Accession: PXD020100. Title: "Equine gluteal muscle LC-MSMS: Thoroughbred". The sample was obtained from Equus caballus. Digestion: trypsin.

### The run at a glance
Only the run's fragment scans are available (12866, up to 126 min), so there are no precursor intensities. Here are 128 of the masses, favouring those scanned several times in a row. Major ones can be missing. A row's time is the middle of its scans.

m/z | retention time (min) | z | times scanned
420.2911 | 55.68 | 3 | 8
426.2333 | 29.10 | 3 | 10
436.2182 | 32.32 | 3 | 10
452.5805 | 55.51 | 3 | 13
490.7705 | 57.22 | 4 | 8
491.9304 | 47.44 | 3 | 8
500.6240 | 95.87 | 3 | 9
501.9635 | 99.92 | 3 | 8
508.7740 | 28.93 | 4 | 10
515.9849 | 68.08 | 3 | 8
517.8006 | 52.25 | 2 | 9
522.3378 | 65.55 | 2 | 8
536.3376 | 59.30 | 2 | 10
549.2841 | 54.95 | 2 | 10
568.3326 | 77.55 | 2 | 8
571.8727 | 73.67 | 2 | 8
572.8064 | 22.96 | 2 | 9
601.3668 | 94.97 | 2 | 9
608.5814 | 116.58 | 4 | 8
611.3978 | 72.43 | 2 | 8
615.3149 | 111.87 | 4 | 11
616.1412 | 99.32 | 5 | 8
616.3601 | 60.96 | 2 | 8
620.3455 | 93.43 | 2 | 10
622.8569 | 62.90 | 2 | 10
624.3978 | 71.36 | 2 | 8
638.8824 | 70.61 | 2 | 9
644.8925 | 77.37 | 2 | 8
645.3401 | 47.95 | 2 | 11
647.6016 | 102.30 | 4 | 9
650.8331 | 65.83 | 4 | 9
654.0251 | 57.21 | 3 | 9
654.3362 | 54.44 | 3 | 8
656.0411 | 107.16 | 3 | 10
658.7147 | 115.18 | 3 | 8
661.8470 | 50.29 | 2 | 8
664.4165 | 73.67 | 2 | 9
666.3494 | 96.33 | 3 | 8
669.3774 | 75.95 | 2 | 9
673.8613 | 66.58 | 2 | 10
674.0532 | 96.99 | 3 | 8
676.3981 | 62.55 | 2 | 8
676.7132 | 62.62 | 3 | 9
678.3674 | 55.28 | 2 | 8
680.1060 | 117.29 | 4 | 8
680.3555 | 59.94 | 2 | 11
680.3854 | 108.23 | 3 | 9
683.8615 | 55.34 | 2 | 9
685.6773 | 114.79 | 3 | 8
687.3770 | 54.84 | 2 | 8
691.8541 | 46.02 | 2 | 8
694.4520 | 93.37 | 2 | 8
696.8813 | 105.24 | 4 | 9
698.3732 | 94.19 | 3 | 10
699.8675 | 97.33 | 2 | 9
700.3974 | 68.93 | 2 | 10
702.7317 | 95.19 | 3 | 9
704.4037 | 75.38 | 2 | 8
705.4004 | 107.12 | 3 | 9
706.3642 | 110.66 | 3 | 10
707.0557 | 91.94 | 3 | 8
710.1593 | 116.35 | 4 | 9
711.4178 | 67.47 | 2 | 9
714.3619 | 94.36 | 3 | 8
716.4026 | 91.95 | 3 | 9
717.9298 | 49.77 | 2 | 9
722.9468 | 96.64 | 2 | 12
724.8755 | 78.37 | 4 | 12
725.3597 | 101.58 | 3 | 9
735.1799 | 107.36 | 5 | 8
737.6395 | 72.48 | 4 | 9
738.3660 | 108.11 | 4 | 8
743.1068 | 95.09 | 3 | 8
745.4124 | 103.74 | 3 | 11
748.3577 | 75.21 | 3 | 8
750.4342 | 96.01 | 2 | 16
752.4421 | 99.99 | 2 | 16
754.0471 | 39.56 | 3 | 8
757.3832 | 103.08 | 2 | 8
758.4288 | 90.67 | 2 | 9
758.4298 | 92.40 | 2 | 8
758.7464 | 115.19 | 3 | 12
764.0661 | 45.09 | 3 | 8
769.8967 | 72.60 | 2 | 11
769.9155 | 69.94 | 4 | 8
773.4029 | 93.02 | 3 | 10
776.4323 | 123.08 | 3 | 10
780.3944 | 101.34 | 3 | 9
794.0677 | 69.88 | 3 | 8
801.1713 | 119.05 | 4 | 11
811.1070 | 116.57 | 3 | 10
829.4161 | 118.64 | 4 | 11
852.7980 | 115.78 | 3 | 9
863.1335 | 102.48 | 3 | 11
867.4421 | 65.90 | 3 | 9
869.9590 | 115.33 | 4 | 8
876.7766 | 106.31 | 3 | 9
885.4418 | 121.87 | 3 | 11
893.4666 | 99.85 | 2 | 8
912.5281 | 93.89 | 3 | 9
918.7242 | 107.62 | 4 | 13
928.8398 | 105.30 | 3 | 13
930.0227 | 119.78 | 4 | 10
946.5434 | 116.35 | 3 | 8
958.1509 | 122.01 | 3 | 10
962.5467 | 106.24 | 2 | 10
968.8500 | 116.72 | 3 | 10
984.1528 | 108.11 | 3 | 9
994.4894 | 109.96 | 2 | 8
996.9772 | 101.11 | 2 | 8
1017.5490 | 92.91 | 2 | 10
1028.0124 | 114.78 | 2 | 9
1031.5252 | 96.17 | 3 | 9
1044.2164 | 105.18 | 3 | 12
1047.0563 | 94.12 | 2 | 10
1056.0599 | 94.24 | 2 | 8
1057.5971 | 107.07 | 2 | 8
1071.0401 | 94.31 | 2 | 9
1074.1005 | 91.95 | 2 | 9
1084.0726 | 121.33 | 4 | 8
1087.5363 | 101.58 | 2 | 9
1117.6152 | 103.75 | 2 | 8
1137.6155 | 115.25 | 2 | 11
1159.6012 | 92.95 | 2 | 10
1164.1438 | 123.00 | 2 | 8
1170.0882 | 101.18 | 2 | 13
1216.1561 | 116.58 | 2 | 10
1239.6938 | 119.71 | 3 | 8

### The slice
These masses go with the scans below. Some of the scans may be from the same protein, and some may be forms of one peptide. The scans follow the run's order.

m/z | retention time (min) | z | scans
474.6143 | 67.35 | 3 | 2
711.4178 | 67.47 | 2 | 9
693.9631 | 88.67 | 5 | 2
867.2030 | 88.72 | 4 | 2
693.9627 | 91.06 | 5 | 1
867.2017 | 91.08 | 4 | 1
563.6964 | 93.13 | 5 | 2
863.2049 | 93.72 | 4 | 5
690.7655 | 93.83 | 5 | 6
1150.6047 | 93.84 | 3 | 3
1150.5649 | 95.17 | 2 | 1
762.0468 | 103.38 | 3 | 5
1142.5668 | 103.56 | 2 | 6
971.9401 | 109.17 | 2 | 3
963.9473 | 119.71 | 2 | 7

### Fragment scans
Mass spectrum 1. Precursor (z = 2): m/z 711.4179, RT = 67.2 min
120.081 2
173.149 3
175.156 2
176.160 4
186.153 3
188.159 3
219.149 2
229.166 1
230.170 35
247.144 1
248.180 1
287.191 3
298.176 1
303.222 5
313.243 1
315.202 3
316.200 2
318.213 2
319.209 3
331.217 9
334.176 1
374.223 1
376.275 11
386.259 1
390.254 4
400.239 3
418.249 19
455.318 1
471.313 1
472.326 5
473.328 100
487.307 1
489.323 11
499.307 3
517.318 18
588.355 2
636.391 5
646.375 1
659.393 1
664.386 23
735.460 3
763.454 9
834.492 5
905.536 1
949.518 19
Candidate: [+229.1629]-TSVFVADPK[+229.1629]
Reliability: 99%
Could also be: none
From: Myosin-1 (MYH1, Q8MJV0)
Matched peaks: imm. F = 120.08, int VF-CO = 219.15, tag ion = 230.17, int VF = 247.14, a1 = 303.22, b1 = 331.22, int SVF = 334.18, y1 = 376.28, a2 = 390.25, b2-H2O = 400.24, b2 = 418.25, y2-H2O = 455.32, y2 = 473.33, a3 = 489.32, b3-H2O = 499.31, b3 = 517.32, y3 = 588.36, a4 = 636.39, b4-H2O = 646.38, y4 = 659.39, b4 = 664.39, a5 = 735.46, b5 = 763.45, b6 = 834.49, y6 = 905.54, b7 = 949.52

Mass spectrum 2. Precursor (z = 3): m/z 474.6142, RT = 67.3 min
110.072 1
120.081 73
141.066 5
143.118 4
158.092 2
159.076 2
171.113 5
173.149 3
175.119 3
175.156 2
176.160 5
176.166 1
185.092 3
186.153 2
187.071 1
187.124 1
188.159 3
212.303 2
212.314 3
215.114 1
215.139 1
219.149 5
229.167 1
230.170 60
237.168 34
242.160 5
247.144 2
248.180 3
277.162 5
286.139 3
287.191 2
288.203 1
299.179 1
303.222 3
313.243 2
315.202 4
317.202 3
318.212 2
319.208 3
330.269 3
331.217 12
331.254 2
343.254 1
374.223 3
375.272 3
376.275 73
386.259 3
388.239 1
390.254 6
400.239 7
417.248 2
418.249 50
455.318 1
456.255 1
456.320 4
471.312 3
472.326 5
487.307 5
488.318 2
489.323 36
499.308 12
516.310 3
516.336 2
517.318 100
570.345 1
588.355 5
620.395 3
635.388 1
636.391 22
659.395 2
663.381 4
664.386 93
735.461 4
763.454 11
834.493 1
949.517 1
The same neutral mass as scan 1, at another charge and at about the same time. The peaks in common include scan 1's b3, b4, b5, b6, b7, y1, y3 and y4.
Candidate: [+229.1629]-TSVFVADPK[+229.1629]
Reliability: 99%
Could also be: none
From: Myosin-1 (MYH1, Q8MJV0)
Matched peaks: imm. F = 120.08, int VA-CO = 143.12, int AD-CO = 159.08, int VA = 171.11, int AD = 187.07, int VF-CO = 219.15, tag ion = 230.17, y2++ = 237.17, int VF = 247.14, int VAD = 286.14, a1 = 303.22, b1 = 331.22, y1 = 376.28, a2 = 390.25, b2-H2O = 400.24, int VFVA = 417.25, b2 = 418.25, y2-H2O = 455.32, a3 = 489.32, b3-H2O = 499.31, b3 = 517.32, y3-H2O = 570.35, y3 = 588.36, a4 = 636.39, y4 = 659.40, b4 = 664.39, a5 = 735.46, b5 = 763.45, b6 = 834.49, b7 = 949.52

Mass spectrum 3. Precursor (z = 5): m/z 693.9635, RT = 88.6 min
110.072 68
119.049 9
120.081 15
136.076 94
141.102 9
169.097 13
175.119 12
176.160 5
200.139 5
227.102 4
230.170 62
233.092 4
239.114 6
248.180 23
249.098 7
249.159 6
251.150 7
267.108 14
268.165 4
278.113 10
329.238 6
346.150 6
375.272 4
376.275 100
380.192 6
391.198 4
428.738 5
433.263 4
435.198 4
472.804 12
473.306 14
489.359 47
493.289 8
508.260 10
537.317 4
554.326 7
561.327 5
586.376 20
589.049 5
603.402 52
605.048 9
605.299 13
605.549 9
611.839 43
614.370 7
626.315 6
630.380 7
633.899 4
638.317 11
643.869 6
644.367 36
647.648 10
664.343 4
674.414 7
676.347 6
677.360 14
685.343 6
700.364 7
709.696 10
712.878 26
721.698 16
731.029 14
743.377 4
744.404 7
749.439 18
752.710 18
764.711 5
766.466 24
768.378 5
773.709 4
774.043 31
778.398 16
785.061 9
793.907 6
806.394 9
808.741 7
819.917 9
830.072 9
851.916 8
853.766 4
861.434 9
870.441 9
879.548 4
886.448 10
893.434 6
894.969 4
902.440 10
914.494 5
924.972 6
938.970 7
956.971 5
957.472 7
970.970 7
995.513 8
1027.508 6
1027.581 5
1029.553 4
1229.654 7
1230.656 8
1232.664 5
Candidate: [+229.1629]-YDK[+229.1629]IEDMAMM[+15.9949]THLHEPAVLYNLK[+229.1629]
Reliability: 95%
Could also be: none
From: Myosin-1 (MYH1, Q8MJV0) (or a close relative)
Matched peaks: imm. H = 110.07, imm. Y = 136.08, int PA-CO = 141.10, int PA = 169.10, int EP = 227.10, tag ion = 230.17, int TH = 239.11, int HE-H2O = 249.10, int HL = 251.15, int HE = 267.11, int PAV = 268.17, int YN = 278.11, y1 = 376.28, int LHE = 380.19, int LYN = 391.20, b3++ = 433.26, int HEPA = 435.20, y2 = 489.36, b2 = 508.26, b5++ = 554.33, y3-NH3 = 586.38, y3 = 603.40, b6++ = 611.84, b12+++ = 647.65, b7++ = 677.36, b13+++ = 685.34, b8++ = 712.88, b14+++ = 731.03, y4-NH3 = 749.44, y4 = 766.47, b15+++ = 774.04, b9++ = 778.40, b16+++ = 806.39, b17+++ = 830.07, b10++ = 851.92, y5 = 879.55, b11-H2O++ = 893.43, b11++ = 902.44, b12++ = 970.97, b13++ = 1027.51

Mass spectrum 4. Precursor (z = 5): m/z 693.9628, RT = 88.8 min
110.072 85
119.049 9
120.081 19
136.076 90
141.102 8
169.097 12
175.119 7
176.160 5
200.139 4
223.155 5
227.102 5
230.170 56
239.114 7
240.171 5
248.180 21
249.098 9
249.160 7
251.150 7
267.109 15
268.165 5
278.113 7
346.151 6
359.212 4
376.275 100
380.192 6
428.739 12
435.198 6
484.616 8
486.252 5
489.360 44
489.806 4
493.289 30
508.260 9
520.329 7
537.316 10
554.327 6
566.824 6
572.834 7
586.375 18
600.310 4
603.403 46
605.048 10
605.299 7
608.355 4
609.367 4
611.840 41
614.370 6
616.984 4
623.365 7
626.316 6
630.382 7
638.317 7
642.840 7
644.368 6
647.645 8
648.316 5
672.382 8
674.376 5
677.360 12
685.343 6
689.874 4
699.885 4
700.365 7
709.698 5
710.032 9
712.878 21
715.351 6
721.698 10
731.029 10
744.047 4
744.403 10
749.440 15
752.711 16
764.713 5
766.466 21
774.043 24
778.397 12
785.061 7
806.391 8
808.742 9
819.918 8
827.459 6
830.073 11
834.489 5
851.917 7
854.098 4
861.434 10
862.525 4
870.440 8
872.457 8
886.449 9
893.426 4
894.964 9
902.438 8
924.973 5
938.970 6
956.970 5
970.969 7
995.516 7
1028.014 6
Same precursor as scan 3 and at about the same time. Recurring here: scan 3's b14+++, b15+++, b16+++, b17+++, y1, y2, y3 and y4.
Candidate: [+229.1629]-YDK[+229.1629]IEDMAMM[+15.9949]THLHEPAVLYNLK[+229.1629]
Reliability: 95%
Could also be: none
From: Myosin-1 (MYH1, Q8MJV0) (or a close relative)
Matched peaks: imm. H = 110.07, imm. Y = 136.08, int PA-CO = 141.10, int PA = 169.10, int HL-CO = 223.16, int EP = 227.10, tag ion = 230.17, int TH = 239.11, int HE-H2O = 249.10, int HL = 251.15, int HE = 267.11, int PAV = 268.17, int YN = 278.11, y1 = 376.28, int LHE = 380.19, int HEPA = 435.20, y2 = 489.36, b4++ = 489.81, b2 = 508.26, b5++ = 554.33, y3-NH3 = 586.38, y3 = 603.40, b6++ = 611.84, b12+++ = 647.65, b7++ = 677.36, b13+++ = 685.34, b8++ = 712.88, b14+++ = 731.03, y4-NH3 = 749.44, y4 = 766.47, b15+++ = 774.04, b9++ = 778.40, b16+++ = 806.39, b17+++ = 830.07, b10++ = 851.92, y5-NH3 = 862.53, b11-H2O++ = 893.43, b11++ = 902.44, b12++ = 970.97

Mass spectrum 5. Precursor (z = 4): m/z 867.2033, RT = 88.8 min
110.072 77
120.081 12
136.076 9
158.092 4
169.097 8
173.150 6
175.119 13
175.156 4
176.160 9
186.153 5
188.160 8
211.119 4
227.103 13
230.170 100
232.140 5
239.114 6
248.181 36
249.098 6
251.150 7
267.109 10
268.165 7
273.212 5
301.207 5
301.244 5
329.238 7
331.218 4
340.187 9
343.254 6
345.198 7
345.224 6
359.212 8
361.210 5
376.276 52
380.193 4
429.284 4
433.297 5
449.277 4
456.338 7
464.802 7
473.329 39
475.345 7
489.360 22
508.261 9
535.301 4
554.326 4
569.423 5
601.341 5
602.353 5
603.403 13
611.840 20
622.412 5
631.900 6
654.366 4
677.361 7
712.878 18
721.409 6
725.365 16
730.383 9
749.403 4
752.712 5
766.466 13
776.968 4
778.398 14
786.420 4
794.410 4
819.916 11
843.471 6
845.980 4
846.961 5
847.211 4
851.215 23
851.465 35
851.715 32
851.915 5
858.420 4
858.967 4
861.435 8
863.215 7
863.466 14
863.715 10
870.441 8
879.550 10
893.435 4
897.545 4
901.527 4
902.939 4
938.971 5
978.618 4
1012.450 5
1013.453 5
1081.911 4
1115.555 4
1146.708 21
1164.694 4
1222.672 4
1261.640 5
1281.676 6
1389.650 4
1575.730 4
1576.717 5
The same neutral mass as scan 3, at another charge and at about the same time. The peaks in common include scan 3's b8++, b9++, b10++, y1, y2, y3, y4 and y5.
Candidate: [+229.1629]-YDK[+229.1629]IEDMAMM[+15.9949]THLHEPAVLYNLK[+229.1629]
Reliability: 95%
Could also be: none
From: Myosin-1 (MYH1, Q8MJV0) (or a close relative)
Matched peaks: imm. H = 110.07, imm. Y = 136.08, tag ion = 230.17, int PAV = 268.17, y1 = 376.28, int LHE = 380.19, y2 = 489.36, b2 = 508.26, b5++ = 554.33, y3 = 603.40, b6++ = 611.84, b7++ = 677.36, b8++ = 712.88, y4 = 766.47, b9++ = 778.40, p-CH4SO++++ = 851.22, p-CH4SO++++ M+1 = 851.47, p-CH4SO++++ M+2 = 851.72, b10++ = 851.92, y5 = 879.55, b11-H2O++ = 893.44, y8 = 1146.71, b6 = 1222.67

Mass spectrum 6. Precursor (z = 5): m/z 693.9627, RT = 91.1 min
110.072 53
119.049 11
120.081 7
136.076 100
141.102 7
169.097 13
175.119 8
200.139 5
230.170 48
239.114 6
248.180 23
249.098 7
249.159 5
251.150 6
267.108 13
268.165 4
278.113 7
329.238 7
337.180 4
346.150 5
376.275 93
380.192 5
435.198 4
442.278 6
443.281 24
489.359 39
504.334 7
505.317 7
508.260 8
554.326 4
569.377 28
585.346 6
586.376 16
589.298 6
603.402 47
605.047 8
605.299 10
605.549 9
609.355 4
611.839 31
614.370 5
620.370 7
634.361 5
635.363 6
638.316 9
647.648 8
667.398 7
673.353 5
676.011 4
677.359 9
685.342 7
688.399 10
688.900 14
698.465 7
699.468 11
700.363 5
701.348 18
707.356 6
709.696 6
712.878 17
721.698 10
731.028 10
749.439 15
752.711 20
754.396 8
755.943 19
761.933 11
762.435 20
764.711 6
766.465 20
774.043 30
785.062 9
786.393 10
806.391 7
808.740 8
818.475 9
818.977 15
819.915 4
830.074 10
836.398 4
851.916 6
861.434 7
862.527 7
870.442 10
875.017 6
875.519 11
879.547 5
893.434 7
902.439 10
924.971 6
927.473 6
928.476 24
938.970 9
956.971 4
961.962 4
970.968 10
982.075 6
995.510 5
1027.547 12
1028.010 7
The same precursor as scan 4, but 2 min later. A modification may sit on another residue here, which would move the fragments between the two sites. Recurring here: scan 4's b14+++, b15+++, b16+++, b17+++, y1, y2, y3 and y4.
Candidate: [+229.1629]-YDK[+229.1629]IEDMAM[+15.9949]MTHLHEPAVLYNLK[+229.1629]
Reliability: 80%
Could also be: [+229.1629]-YDK[+229.1629]IEDMAMM[+15.9949]THLHEPAVLYNLK[+229.1629] (15%)
Localization is not certain.
From: Myosin-1 (MYH1, Q8MJV0) (or a close relative)
Matched peaks (first sequence): imm. H = 110.07, imm. Y = 136.08, int PA-CO = 141.10, int PA = 169.10, tag ion = 230.17, int TH = 239.11, int HE-H2O = 249.10, int HL = 251.15, int HE = 267.11, int PAV = 268.17, int YN = 278.11, y1 = 376.28, int LHE = 380.19, int HEPA = 435.20, y2 = 489.36, b2 = 508.26, b5++ = 554.33, y3-NH3 = 586.38, y3 = 603.40, b6++ = 611.84, b12+++ = 647.65, b7++ = 677.36, b13+++ = 685.34, b8++ = 712.88, b14+++ = 731.03, y4-NH3 = 749.44, y4 = 766.47, b15+++ = 774.04, b9++ = 786.39, b16+++ = 806.39, b17+++ = 830.07, b10++ = 851.92, y5-NH3 = 862.53, y5 = 879.55, b11-H2O++ = 893.43, b11++ = 902.44, b12-H2O++ = 961.96, b12++ = 970.97

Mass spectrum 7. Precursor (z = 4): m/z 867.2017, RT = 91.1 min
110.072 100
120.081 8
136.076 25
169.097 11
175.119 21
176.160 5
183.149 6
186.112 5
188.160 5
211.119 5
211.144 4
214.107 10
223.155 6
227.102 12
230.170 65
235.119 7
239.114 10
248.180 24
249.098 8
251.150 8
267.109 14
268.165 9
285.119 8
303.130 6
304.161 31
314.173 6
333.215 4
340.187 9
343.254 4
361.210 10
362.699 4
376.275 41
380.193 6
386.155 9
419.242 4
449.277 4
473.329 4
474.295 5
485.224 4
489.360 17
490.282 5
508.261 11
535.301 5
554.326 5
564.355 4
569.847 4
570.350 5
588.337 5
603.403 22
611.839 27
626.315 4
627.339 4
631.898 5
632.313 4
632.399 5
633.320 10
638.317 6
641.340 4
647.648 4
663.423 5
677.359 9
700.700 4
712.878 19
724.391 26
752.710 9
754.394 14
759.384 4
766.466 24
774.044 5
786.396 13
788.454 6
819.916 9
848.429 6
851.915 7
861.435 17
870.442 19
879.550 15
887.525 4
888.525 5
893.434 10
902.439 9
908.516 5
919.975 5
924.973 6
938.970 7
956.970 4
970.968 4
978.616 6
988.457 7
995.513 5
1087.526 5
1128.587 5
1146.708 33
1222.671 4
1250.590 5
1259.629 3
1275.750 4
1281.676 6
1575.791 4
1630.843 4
The same neutral mass as scan 4, at another charge, but 2 min later. A modification may sit on another residue here, which would move the fragments between the two sites. Shared peaks include scan 4's b11++, b12++, b12+++, b15+++, y1, y2, y3 and y4.
Candidate: [+229.1629]-YDK[+229.1629]IEDMAM[+15.9949]MTHLHEPAVLYNLK[+229.1629]
Reliability: 90%
Could also be: [+229.1629]-YDK[+229.1629]IEDMAMM[+15.9949]THLHEPAVLYNLK[+229.1629] (5%)
Localization is not certain.
From: Myosin-1 (MYH1, Q8MJV0) (or a close relative)
Matched peaks (first sequence): imm. H = 110.07, imm. Y = 136.08, int PA = 169.10, int TH-CO = 211.12, int HL-CO = 223.16, int EP = 227.10, tag ion = 230.17, int TH = 239.11, int HE-H2O = 249.10, int HL = 251.15, int HE = 267.11, int PAV = 268.17, y1 = 376.28, int LHE = 380.19, y2 = 489.36, b2 = 508.26, b5++ = 554.33, y3 = 603.40, b6++ = 611.84, b12+++ = 647.65, b7++ = 677.36, b8++ = 712.88, y4 = 766.47, b15+++ = 774.04, b9++ = 786.40, b10++ = 851.92, y5 = 879.55, b11-H2O++ = 893.43, b11++ = 902.44, b12++ = 970.97, b14-NH3++ = 1087.53, y8 = 1146.71, b6 = 1222.67, y9 = 1275.75

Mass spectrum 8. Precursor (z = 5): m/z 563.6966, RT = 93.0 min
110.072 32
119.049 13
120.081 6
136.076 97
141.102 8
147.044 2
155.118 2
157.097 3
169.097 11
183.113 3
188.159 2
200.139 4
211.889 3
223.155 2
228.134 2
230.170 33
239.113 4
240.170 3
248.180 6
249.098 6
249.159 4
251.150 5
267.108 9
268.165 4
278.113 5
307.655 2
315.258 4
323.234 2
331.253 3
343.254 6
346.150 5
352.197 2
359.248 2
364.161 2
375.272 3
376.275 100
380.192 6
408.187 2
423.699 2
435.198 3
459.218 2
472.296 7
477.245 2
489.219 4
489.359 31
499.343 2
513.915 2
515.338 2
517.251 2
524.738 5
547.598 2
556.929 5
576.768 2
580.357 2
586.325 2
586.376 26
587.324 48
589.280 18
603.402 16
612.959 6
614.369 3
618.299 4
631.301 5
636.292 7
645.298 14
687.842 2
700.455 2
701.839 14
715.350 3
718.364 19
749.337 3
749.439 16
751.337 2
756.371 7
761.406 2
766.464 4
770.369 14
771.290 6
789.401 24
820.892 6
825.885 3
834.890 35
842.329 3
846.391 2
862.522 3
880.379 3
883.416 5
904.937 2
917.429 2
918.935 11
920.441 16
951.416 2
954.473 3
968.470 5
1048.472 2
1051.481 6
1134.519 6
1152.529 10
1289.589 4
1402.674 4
Compared with scan 4, this peptide measures about 651.33 Da lighter. The peaks in common include scan 4's y1, y2, y3 and y4. Moved by the same mass, divided by the ion's charge: scan 4's b12++ to 645.30 (b9++ here), b14+++ to 513.92 (b11+++ here), b15+++ to 556.93 (b12+++ here), b16+++ to 589.28 (b13+++ here), b17+++ to 612.96 (b14+++ here).
Candidate: [+229.1629]-IEDMAMMTHLHEPAVLYNLK[+229.1629]
Reliability: 99%
Could also be: none
From: Myosin-1 (MYH1, Q8MJV0) (or a close relative)
Matched peaks: imm. H = 110.07, imm. Y = 136.08, int PA-CO = 141.10, int PA = 169.10, int NL-CO = 200.14, int HL-CO = 223.16, int NL = 228.13, tag ion = 230.17, int TH = 239.11, int HE-H2O = 249.10, int HL = 251.15, int HE = 267.11, int PAV = 268.17, int YN = 278.11, a1 = 315.26, b1 = 343.25, int HEP-H2O = 346.15, int THL = 352.20, y1-NH3 = 359.25, int HEP = 364.16, y1 = 376.28, int LHE = 380.19, int HEPA = 435.20, b2 = 472.30, int LHEP = 477.25, y2 = 489.36, b11+++ = 513.92, int HLHE = 517.25, b12+++ = 556.93, y3-NH3 = 586.38, b3 = 587.32, b13+++ = 589.28, y3 = 603.40, b14+++ = 612.96, b9-H2O++ = 636.29, b9++ = 645.30, b10++ = 701.84, b4 = 718.36, y4-NH3 = 749.44, a5 = 761.41, y4 = 766.46, b11++ = 770.37, b5 = 789.40, b12-H2O++ = 825.89, b12++ = 834.89, y5-NH3 = 862.52, b13++ = 883.42, b14++ = 918.94, b6 = 920.44, b15++ = 968.47, b7 = 1051.48, b8-H2O = 1134.52, b8 = 1152.53, b9 = 1289.59, b10 = 1402.67

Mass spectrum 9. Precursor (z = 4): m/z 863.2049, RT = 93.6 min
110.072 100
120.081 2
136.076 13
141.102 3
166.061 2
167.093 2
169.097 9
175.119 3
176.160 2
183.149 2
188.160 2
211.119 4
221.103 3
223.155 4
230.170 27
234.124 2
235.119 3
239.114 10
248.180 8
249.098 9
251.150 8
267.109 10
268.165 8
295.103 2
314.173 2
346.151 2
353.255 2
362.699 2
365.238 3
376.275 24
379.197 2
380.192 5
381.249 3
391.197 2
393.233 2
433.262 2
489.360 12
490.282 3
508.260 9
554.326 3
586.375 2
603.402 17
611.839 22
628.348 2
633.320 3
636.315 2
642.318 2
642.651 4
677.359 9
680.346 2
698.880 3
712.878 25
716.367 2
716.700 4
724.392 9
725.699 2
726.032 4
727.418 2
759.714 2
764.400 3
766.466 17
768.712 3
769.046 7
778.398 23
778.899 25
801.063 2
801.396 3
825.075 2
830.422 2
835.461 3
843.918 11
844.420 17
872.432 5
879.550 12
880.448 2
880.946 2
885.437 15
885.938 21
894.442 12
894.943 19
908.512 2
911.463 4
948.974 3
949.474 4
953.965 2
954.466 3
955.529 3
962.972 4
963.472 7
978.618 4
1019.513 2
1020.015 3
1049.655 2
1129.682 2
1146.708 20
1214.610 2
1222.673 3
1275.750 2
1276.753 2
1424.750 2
Against scan 4, this peptide measures about 15.99 Da lighter. Shared peaks include scan 4's b6++, b7++, b8++, b9++, y1, y2, y3 and y4. Moved by the same mass, divided by the ion's charge: that scan's b10++ to 843.92, b11++ to 894.44, b12++ to 962.97, b12+++ to 642.32, b14+++ to 725.70.
Candidate: [+229.1629]-YDK[+229.1629]IEDMAMMTHLHEPAVLYNLK[+229.1629]
Reliability: 99%
Could also be: none
From: Myosin-1 (MYH1, Q8MJV0) (or a close relative)
Matched peaks: imm. H = 110.07, imm. Y = 136.08, int PA-CO = 141.10, int PA = 169.10, int TH-CO = 211.12, int TH-H2O = 221.10, int HL-CO = 223.16, tag ion = 230.17, int TH = 239.11, int HE-H2O = 249.10, int HL = 251.15, int HE = 267.11, int PAV = 268.17, a1 = 365.24, y1 = 376.28, int LHE = 380.19, int PAVL = 381.25, int LYN = 391.20, b1 = 393.23, b3++ = 433.26, y2 = 489.36, b2 = 508.26, b5++ = 554.33, y3-NH3 = 586.38, y3 = 603.40, b6++ = 611.84, b12+++ = 642.32, b12+++ M+1 = 642.65, b7++ = 677.36, b8++ = 712.88, b14+++ = 725.70, b14+++ M+1 = 726.03, y4 = 766.47, b15+++ = 768.71, b15+++ M+1 = 769.05, b9++ = 778.40, b9++ M+1 = 778.90, b16+++ = 801.06, b16+++ M+1 = 801.40, b10++ = 843.92, b10++ M+1 = 844.42, y5 = 879.55, b11-H2O++ = 885.44, b11-H2O++ M+1 = 885.94, b11++ = 894.44, b11++ M+1 = 894.94, b12-H2O++ = 953.97, b12-NH3++ = 954.47, b12++ = 962.97, b12++ M+1 = 963.47, b13++ = 1019.51, b13++ M+1 = 1020.02, y7 = 1049.66, y8-NH3 = 1129.68, y8 = 1146.71, b6 = 1222.67, y9 = 1275.75, y9 M+1 = 1276.75, b8 = 1424.75

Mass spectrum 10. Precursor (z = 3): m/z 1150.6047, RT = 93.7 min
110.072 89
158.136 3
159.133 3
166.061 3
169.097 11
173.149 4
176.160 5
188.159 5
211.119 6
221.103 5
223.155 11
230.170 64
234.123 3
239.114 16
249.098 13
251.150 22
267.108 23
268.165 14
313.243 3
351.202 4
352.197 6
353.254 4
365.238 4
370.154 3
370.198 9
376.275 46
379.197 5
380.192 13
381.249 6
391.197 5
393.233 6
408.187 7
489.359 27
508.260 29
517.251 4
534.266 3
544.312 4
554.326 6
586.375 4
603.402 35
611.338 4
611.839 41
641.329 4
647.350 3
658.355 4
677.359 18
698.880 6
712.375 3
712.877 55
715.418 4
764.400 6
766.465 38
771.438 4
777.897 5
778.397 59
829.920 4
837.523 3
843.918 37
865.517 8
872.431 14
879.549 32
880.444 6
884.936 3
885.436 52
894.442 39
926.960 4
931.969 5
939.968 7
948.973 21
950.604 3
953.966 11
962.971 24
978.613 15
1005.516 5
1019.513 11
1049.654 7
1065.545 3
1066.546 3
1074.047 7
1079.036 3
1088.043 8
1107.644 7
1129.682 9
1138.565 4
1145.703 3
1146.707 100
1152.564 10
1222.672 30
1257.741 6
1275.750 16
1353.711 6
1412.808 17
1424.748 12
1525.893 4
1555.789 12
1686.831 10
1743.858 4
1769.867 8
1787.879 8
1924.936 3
Same neutral mass as scan 9, at another charge and at about the same time. The peaks in common include that scan's y1, y2, y3, y4, y5, y7, y8 and y9.
Candidate: [+229.1629]-YDK[+229.1629]IEDMAMMTHLHEPAVLYNLK[+229.1629]
Reliability: 99%
Could also be: none
From: Myosin-1 (MYH1, Q8MJV0) (or a close relative)
Matched peaks: imm. H = 110.07, int PA = 169.10, int TH-CO = 211.12, int TH-H2O = 221.10, int HL-CO = 223.16, tag ion = 230.17, int TH = 239.11, int HE-H2O = 249.10, int HL = 251.15, int HE = 267.11, int PAV = 268.17, int THL = 352.20, a1 = 365.24, int MTH = 370.15, y1 = 376.28, int LHE = 380.19, int PAVL = 381.25, int LYN = 391.20, b1 = 393.23, y2 = 489.36, b2 = 508.26, int HLHE = 517.25, int PAVLY = 544.31, b5++ = 554.33, y3-NH3 = 586.38, y3 = 603.40, b6++ = 611.84, int PAVLYN = 658.36, b7++ = 677.36, b8++ = 712.88, int DK[+229.1629]IE = 715.42, y4 = 766.47, b9++ = 778.40, a3 = 837.52, b10++ = 843.92, b3 = 865.52, y5 = 879.55, b11-H2O++ = 885.44, b11++ = 894.44, b12-H2O++ = 953.97, b12++ = 962.97, b13++ = 1019.51, y7 = 1049.65, b14-H2O++ = 1079.04, b14++ = 1088.04, b5 = 1107.64, y8-NH3 = 1129.68, y8 = 1146.71, b15++ = 1152.56, b6 = 1222.67, y9-H2O = 1257.74, y9 = 1275.75, b7 = 1353.71, y10 = 1412.81, b8 = 1424.75, y11 = 1525.89, b9 = 1555.79, b10 = 1686.83, b11-H2O = 1769.87, b11 = 1787.88, b12 = 1924.94

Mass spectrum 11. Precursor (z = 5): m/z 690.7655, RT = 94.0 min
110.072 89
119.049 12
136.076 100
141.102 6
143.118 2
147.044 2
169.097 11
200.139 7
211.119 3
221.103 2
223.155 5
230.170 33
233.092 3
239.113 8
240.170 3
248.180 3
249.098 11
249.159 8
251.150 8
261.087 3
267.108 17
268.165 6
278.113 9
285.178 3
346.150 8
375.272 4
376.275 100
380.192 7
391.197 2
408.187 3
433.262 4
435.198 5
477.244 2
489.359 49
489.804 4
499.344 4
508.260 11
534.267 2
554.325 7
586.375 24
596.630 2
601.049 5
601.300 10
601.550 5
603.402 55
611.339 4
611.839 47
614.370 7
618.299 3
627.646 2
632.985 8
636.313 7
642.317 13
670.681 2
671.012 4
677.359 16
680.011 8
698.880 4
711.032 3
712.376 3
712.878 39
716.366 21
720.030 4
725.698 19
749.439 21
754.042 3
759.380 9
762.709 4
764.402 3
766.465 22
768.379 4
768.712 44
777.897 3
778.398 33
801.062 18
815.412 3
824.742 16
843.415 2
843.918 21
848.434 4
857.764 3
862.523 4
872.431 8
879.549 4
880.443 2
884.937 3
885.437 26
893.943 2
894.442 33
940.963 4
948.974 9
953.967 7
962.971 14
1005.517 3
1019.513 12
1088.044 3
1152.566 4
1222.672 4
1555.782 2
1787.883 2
Same neutral mass as scan 9, in a different charge state and at about the same time. The peaks in common include that scan's b14+++, b15+++, b16+++, y1, y2, y3, y4 and y5.
Candidate: [+229.1629]-YDK[+229.1629]IEDMAMMTHLHEPAVLYNLK[+229.1629]
Reliability: 99%
Could also be: none
From: Myosin-1 (MYH1, Q8MJV0) (or a close relative)
Matched peaks: imm. H = 110.07, imm. Y = 136.08, int PA-CO = 141.10, int PA = 169.10, int TH-CO = 211.12, int TH-H2O = 221.10, int HL-CO = 223.16, tag ion = 230.17, int TH = 239.11, int HE-H2O = 249.10, int HL = 251.15, int HE = 267.11, int PAV = 268.17, int YN = 278.11, y1 = 376.28, int LHE = 380.19, int LYN = 391.20, b3++ = 433.26, int HEPA = 435.20, int LHEP = 477.24, y2 = 489.36, b4++ = 489.80, b2 = 508.26, b5++ = 554.33, y3-NH3 = 586.38, y3 = 603.40, b6++ = 611.84, b12+++ = 642.32, b7++ = 677.36, b13+++ = 680.01, b8++ = 712.88, b14+++ = 725.70, y4-NH3 = 749.44, y4 = 766.47, b15+++ = 768.71, b9++ = 778.40, b16+++ = 801.06, b17+++ = 824.74, b10++ = 843.92, b18+++ = 857.76, y5-NH3 = 862.52, y5 = 879.55, b11-H2O++ = 885.44, b11++ = 894.44, b12-H2O++ = 953.97, b12++ = 962.97, b13++ = 1019.51, b14++ = 1088.04, b15++ = 1152.57, b6 = 1222.67, b9 = 1555.78, b11 = 1787.88

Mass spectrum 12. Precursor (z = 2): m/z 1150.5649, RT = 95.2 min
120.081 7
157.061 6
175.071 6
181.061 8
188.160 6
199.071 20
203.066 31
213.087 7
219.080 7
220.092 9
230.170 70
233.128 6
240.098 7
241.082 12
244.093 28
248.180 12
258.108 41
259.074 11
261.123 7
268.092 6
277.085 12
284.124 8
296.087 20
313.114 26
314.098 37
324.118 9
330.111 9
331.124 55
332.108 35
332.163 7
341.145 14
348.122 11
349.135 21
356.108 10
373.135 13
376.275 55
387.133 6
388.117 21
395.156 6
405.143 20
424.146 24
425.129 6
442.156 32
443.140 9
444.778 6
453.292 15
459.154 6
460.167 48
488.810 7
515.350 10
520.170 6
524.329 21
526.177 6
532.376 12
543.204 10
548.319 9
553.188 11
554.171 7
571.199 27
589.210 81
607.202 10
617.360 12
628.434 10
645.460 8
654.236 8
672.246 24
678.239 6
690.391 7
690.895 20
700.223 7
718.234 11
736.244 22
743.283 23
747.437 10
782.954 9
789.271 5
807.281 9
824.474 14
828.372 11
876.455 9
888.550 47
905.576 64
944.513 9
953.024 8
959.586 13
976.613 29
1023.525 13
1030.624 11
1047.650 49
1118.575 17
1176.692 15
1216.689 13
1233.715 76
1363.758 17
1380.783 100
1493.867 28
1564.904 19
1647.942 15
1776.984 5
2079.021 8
Candidate: [+42.0106]-SSDQEM[+15.9949]AIFGEAAPYLRK[+229.1629]
Reliability: 99%
Could also be: none
From: Myosin-1 (MYH1, Q8MJV0) (or a close relative)
Matched peaks: imm. F = 120.08, int SD-CO = 175.07, b2-H2O = 199.07, int SD = 203.07, int M[+15.9949]A = 219.08, tag ion = 230.17, int PY-CO = 233.13, int QE-H2O = 240.10, int DQ = 244.09, int QE = 258.11, int EM[+15.9949]-H2O = 259.07, int PY = 261.12, int EM[+15.9949] = 277.09, int SDQ-H2O = 313.11, b3-H2O = 314.10, int EM[+15.9949]A-H2O = 330.11, int SDQ = 331.12, b3 = 332.11, int M[+15.9949]AI = 332.16, int EM[+15.9949]A = 348.12, int DQE = 373.14, y1 = 376.28, int QEM[+15.9949]-H2O = 387.13, int QEM[+15.9949] = 405.14, b4-H2O = 442.16, b4-NH3 = 443.14, b4 = 460.17, y2-NH3 = 515.35, int DQEM[+15.9949] = 520.17, y2 = 532.38, b5-H2O = 571.20, b5 = 589.21, y9++ = 617.36, y3-NH3 = 628.43, y3 = 645.46, b6-CH4SO = 672.25, y10++ = 690.90, b6-H2O = 718.23, b6 = 736.24, b7-CH4SO = 743.28, y11++ = 747.44, y12++ = 782.95, b7-H2O = 789.27, b7 = 807.28, y5-NH3 = 888.55, y5 = 905.58, y6-NH3 = 959.59, y6 = 976.61, y7-NH3 = 1030.62, y7 = 1047.65, p-CH4SO++ = 1118.58, y8 = 1176.69, y9-NH3 = 1216.69, y9 = 1233.72, y10-NH3 = 1363.76, y10 = 1380.78, y11 = 1493.87, y12 = 1564.90, y13-CH4SO = 1647.94, y14-CH4SO = 1776.98

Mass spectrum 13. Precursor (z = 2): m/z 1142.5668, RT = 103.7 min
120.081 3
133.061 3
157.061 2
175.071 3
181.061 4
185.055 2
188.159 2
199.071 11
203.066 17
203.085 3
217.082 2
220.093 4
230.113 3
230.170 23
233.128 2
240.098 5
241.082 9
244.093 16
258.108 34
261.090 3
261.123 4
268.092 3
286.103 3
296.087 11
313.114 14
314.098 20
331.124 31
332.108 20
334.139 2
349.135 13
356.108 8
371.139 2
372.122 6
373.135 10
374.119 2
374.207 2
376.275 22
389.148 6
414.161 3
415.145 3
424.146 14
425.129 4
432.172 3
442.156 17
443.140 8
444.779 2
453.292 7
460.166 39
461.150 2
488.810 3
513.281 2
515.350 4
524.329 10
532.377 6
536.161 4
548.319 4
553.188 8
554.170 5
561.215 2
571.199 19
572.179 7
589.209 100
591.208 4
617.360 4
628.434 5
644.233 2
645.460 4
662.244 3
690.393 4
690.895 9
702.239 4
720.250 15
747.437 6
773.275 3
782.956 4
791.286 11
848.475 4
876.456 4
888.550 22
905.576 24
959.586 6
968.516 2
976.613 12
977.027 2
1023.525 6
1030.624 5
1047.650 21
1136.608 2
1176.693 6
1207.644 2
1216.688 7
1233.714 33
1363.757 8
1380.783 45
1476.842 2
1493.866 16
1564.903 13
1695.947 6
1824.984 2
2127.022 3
Against scan 12, the neutral mass is about 16.00 Da lighter. Shared peaks include scan 12's y9, y9++, y10, y10++, y11, y11++, y12 and y12++. Moved by the same mass: that scan's b6 to 720.25, b7 to 791.29.
Candidate: [+42.0106]-SSDQEMAIFGEAAPYLRK[+229.1629]
Reliability: 99%
Could also be: none
From: Myosin-1 (MYH1, Q8MJV0) (or a close relative)
Matched peaks: imm. F = 120.08, int SD-CO = 175.07, int SD-H2O = 185.06, b2-H2O = 199.07, int SD = 203.07, int MA = 203.09, b2 = 217.08, int QE-CO = 230.11, tag ion = 230.17, int PY-CO = 233.13, int QE-H2O = 240.10, int DQ = 244.09, int QE = 258.11, int EM = 261.09, int PY = 261.12, int SDQ-H2O = 313.11, b3-H2O = 314.10, int SDQ = 331.12, b3 = 332.11, int FGE = 334.14, int QEM-H2O = 371.14, int DQE = 373.14, int PYL = 374.21, y1 = 376.28, int QEM = 389.15, a4 = 432.17, b4-H2O = 442.16, b4-NH3 = 443.14, b4 = 460.17, y2-NH3 = 515.35, y2 = 532.38, a5 = 561.22, b5-H2O = 571.20, b5-NH3 = 572.18, b5 = 589.21, y9++ = 617.36, y3-NH3 = 628.43, y3 = 645.46, y10++ = 690.90, b6-H2O = 702.24, b6 = 720.25, y11++ = 747.44, b7-H2O = 773.28, y12++ = 782.96, b7 = 791.29, y13++ = 848.48, y5-NH3 = 888.55, y5 = 905.58, y6-NH3 = 959.59, y15-NH3++ = 968.52, y6 = 976.61, y15++ = 977.03, y7-NH3 = 1030.62, y7 = 1047.65, y8 = 1176.69, y9-NH3 = 1216.69, y9 = 1233.71, y10-NH3 = 1363.76, y10 = 1380.78, y11-NH3 = 1476.84, y11 = 1493.87, y12 = 1564.90, y13 = 1695.95, y14 = 1824.98

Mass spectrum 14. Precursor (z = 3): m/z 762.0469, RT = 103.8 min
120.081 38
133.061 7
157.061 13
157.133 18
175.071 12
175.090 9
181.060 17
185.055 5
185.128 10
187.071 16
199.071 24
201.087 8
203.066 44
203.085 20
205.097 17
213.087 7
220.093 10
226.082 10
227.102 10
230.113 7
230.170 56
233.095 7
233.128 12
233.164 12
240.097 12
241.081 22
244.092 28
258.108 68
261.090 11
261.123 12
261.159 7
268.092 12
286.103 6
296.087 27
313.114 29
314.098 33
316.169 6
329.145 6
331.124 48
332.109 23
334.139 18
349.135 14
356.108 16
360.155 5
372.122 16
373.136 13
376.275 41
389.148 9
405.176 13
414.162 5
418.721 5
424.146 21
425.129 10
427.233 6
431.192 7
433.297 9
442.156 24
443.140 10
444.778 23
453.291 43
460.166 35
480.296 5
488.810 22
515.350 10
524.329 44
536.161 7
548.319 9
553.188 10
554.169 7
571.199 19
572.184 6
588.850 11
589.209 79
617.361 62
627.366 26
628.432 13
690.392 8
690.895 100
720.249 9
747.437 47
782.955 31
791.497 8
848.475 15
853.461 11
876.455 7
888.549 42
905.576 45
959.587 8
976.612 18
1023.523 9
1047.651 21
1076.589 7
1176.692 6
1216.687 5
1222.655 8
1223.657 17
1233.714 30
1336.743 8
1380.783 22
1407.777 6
The same neutral mass as scan 13, at another charge and at about the same time. The peaks in common include scan 13's y8, y9, y9++, y10, y10++, y11++, y12++ and y13++.
Candidate: [+42.0106]-SSDQEMAIFGEAAPYLRK[+229.1629]
Reliability: 99%
Could also be: none
From: Myosin-1 (MYH1, Q8MJV0) (or a close relative)
Matched peaks: imm. F = 120.08, int AI-CO = 157.13, int SD-CO = 175.07, int MA-CO = 175.09, int SD-H2O = 185.06, int AI = 185.13, int GE = 187.07, b2-H2O = 199.07, int EA = 201.09, int SD = 203.07, int MA = 203.09, int FG = 205.10, int QE-CO = 230.11, tag ion = 230.17, int EM-CO = 233.10, int PY-CO = 233.13, int IF-CO = 233.16, int QE-H2O = 240.10, int DQ = 244.09, int QE = 258.11, int EM = 261.09, int PY = 261.12, int IF = 261.16, int SDQ-H2O = 313.11, b3-H2O = 314.10, int MAI = 316.17, int GEAA = 329.15, int SDQ = 331.12, b3 = 332.11, int FGE = 334.14, int DQE = 373.14, y1 = 376.28, int QEM = 389.15, int FGEA = 405.18, b4-H2O = 442.16, b4-NH3 = 443.14, y5-NH3++ = 444.78, y5++ = 453.29, b4 = 460.17, y6-NH3++ = 480.30, y6++ = 488.81, y2-NH3 = 515.35, y7++ = 524.33, b5-H2O = 571.20, b5-NH3 = 572.18, y8++ = 588.85, b5 = 589.21, y9++ = 617.36, y3-NH3 = 628.43, y10++ = 690.90, b6 = 720.25, y11++ = 747.44, y12++ = 782.96, y4-NH3 = 791.50, y13++ = 848.48, y5-NH3 = 888.55, y5 = 905.58, y6-NH3 = 959.59, y6 = 976.61, y7 = 1047.65, y8 = 1176.69, y9-NH3 = 1216.69, y9 = 1233.71, y10 = 1380.78

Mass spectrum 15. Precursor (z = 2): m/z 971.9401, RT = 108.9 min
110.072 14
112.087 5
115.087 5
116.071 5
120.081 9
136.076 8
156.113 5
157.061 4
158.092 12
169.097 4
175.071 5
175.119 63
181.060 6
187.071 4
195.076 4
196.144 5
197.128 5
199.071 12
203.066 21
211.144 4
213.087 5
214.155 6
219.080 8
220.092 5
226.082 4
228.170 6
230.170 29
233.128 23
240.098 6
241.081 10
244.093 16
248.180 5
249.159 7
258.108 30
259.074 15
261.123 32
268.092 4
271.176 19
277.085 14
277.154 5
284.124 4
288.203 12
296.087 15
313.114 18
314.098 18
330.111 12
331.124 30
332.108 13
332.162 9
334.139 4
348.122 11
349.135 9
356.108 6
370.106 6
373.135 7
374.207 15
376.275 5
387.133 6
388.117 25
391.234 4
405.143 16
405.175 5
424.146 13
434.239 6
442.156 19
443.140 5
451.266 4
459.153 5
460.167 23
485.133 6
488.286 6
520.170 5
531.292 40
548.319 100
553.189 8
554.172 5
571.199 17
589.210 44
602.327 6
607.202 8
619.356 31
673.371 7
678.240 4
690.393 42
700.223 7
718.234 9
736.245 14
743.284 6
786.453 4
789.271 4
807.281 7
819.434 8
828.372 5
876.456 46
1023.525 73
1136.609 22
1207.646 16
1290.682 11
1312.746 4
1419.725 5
Compared with scan 12, the neutral mass is about 357.25 Da lighter. Shared peaks include that scan's b3, b4, b5, b6 and b7. Shifted by that mass: that scan's y3 to 288.20 (y2 here), y5 to 548.32 (y4 here), y6 to 619.36 (y5 here), y7 to 690.39 (y6 here), y8 to 819.43 (y7 here).
Candidate: [+42.0106]-SSDQEM[+15.9949]AIFGEAAPYLR
Reliability: 99%
Could also be: none
From: Myosin-1 (MYH1, Q8MJV0) (or a close relative)
Matched peaks: imm. R-NH3 = 112.09, imm. F = 120.08, imm. Y = 136.08, y1-NH3 = 158.09, int AP = 169.10, int SD-CO = 175.07, y1 = 175.12, int GE = 187.07, b2-H2O = 199.07, int SD = 203.07, int M[+15.9949]A = 219.08, int PY-CO = 233.13, int QE-H2O = 240.10, int DQ = 244.09, int YL-CO = 249.16, int QE = 258.11, int EM[+15.9949]-H2O = 259.07, int PY = 261.12, y2-NH3 = 271.18, int EM[+15.9949] = 277.09, int YL = 277.15, y2 = 288.20, int SDQ-H2O = 313.11, b3-H2O = 314.10, int EM[+15.9949]A-H2O = 330.11, int SDQ = 331.12, b3 = 332.11, int M[+15.9949]AI = 332.16, int FGE = 334.14, int EM[+15.9949]A = 348.12, int DQE = 373.14, int PYL = 374.21, int QEM[+15.9949]-H2O = 387.13, int QEM[+15.9949] = 405.14, int FGEA = 405.18, y3-NH3 = 434.24, b4-H2O = 442.16, b4-NH3 = 443.14, y3 = 451.27, b4 = 460.17, int DQEM[+15.9949] = 520.17, y4-NH3 = 531.29, y4 = 548.32, b5-H2O = 571.20, b5 = 589.21, y5-NH3 = 602.33, y5 = 619.36, y6-NH3 = 673.37, y6 = 690.39, b6-H2O = 718.23, b6 = 736.25, b7-CH4SO = 743.28, b7-H2O = 789.27, b7 = 807.28, y7 = 819.43, y8 = 876.46, y9 = 1023.53, y10 = 1136.61, y11 = 1207.65, y12-CH4SO = 1290.68, y13-CH4SO = 1419.73

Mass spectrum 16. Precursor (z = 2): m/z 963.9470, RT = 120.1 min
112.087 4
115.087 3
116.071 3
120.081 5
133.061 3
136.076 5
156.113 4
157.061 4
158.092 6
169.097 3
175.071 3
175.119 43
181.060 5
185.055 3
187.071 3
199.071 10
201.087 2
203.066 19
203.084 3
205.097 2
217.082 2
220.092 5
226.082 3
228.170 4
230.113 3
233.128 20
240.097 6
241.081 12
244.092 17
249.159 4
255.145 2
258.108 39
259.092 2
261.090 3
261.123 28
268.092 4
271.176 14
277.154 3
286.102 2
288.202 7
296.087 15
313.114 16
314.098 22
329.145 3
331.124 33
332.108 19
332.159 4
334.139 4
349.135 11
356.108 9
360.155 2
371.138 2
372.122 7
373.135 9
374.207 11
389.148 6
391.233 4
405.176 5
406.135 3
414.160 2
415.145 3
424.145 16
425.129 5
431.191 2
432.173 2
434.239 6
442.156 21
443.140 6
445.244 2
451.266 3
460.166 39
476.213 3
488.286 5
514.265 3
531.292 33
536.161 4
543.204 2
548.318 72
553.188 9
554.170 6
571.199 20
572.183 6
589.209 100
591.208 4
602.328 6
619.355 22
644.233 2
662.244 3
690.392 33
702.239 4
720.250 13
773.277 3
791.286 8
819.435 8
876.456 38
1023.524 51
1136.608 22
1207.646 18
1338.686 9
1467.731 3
Against scan 15, the neutral mass is about 15.99 Da lighter. Recurring here: that scan's y4, y5, y6, y7, y8, y9, y10 and y11. Shifted by that mass: scan 15's b6 to 720.25, b7 to 791.29.
Candidate: [+42.0106]-SSDQEMAIFGEAAPYLR
Reliability: 99%
Could also be: none
From: Myosin-1 (MYH1, Q8MJV0) (or a close relative)
Matched peaks: imm. R-NH3 = 112.09, imm. F = 120.08, imm. Y = 136.08, y1-NH3 = 158.09, int AP = 169.10, int SD-CO = 175.07, y1 = 175.12, int SD-H2O = 185.06, int GE = 187.07, b2-H2O = 199.07, int EA = 201.09, int SD = 203.07, int MA = 203.08, int FG = 205.10, b2 = 217.08, int QE-CO = 230.11, int PY-CO = 233.13, int QE-H2O = 240.10, int DQ = 244.09, int YL-CO = 249.16, int QE = 258.11, int EM = 261.09, int PY = 261.12, y2-NH3 = 271.18, int YL = 277.15, y2 = 288.20, int SDQ-H2O = 313.11, b3-H2O = 314.10, int GEAA = 329.15, int SDQ = 331.12, b3 = 332.11, int APY = 332.16, int FGE = 334.14, int QEM-H2O = 371.14, int DQE = 373.14, int PYL = 374.21, int QEM = 389.15, int FGEA = 405.18, a4 = 432.17, y3-NH3 = 434.24, b4-H2O = 442.16, b4-NH3 = 443.14, int APYL = 445.24, y3 = 451.27, b4 = 460.17, y4-NH3 = 531.29, y4 = 548.32, b5-H2O = 571.20, b5-NH3 = 572.18, b5 = 589.21, y5-NH3 = 602.33, y5 = 619.36, y6 = 690.39, b6-H2O = 702.24, b6 = 720.25, b7-H2O = 773.28, b7 = 791.29, y7 = 819.44, y8 = 876.46, y9 = 1023.52, y10 = 1136.61, y11 = 1207.65, y12 = 1338.69, y13 = 1467.73

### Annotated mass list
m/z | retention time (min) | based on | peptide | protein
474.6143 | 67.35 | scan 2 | [+229.1629]-TSVFVADPK[+229.1629] | MYH1
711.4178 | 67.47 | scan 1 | [+229.1629]-TSVFVADPK[+229.1629] | MYH1
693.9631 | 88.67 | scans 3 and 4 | [+229.1629]-YDK[+229.1629]IEDMAMM[+15.9949]THLHEPAVLYNLK[+229.1629] | MYH1 (or a close relative)
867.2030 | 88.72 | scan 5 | [+229.1629]-YDK[+229.1629]IEDMAMM[+15.9949]THLHEPAVLYNLK[+229.1629] | MYH1 (or a close relative)
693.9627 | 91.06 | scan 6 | [+229.1629]-YDK[+229.1629]IEDMAM[+15.9949]MTHLHEPAVLYNLK[+229.1629] (site uncertain) | MYH1 (or a close relative)
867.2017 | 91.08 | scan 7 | [+229.1629]-YDK[+229.1629]IEDMAM[+15.9949]MTHLHEPAVLYNLK[+229.1629] (site uncertain) | MYH1 (or a close relative)
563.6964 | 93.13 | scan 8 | [+229.1629]-IEDMAMMTHLHEPAVLYNLK[+229.1629] | MYH1 (or a close relative)
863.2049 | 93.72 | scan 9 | [+229.1629]-YDK[+229.1629]IEDMAMMTHLHEPAVLYNLK[+229.1629] | MYH1 (or a close relative)
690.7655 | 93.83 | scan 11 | [+229.1629]-YDK[+229.1629]IEDMAMMTHLHEPAVLYNLK[+229.1629] | MYH1 (or a close relative)
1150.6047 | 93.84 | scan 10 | [+229.1629]-YDK[+229.1629]IEDMAMMTHLHEPAVLYNLK[+229.1629] | MYH1 (or a close relative)
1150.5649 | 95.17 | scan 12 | [+42.0106]-SSDQEM[+15.9949]AIFGEAAPYLRK[+229.1629] | MYH1 (or a close relative)
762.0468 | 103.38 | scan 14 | [+42.0106]-SSDQEMAIFGEAAPYLRK[+229.1629] | MYH1 (or a close relative)
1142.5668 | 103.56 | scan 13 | [+42.0106]-SSDQEMAIFGEAAPYLRK[+229.1629] | MYH1 (or a close relative)
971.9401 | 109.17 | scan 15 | [+42.0106]-SSDQEM[+15.9949]AIFGEAAPYLR | MYH1 (or a close relative)
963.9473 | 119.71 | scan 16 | [+42.0106]-SSDQEMAIFGEAAPYLR | MYH1 (or a close relative)

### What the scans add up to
- Scans 1, 2, 3, 4, 5, 6, 7, 8, 9, 10, 11, 12, 13, 14, 15 and 16: 5 peptides of Myosin-1 (MYH1, Q8MJV0). These scans cover residues 2-19, 36-44 and 85-107 of its 1938 residues. 4 of the peptides could also come from a close relative.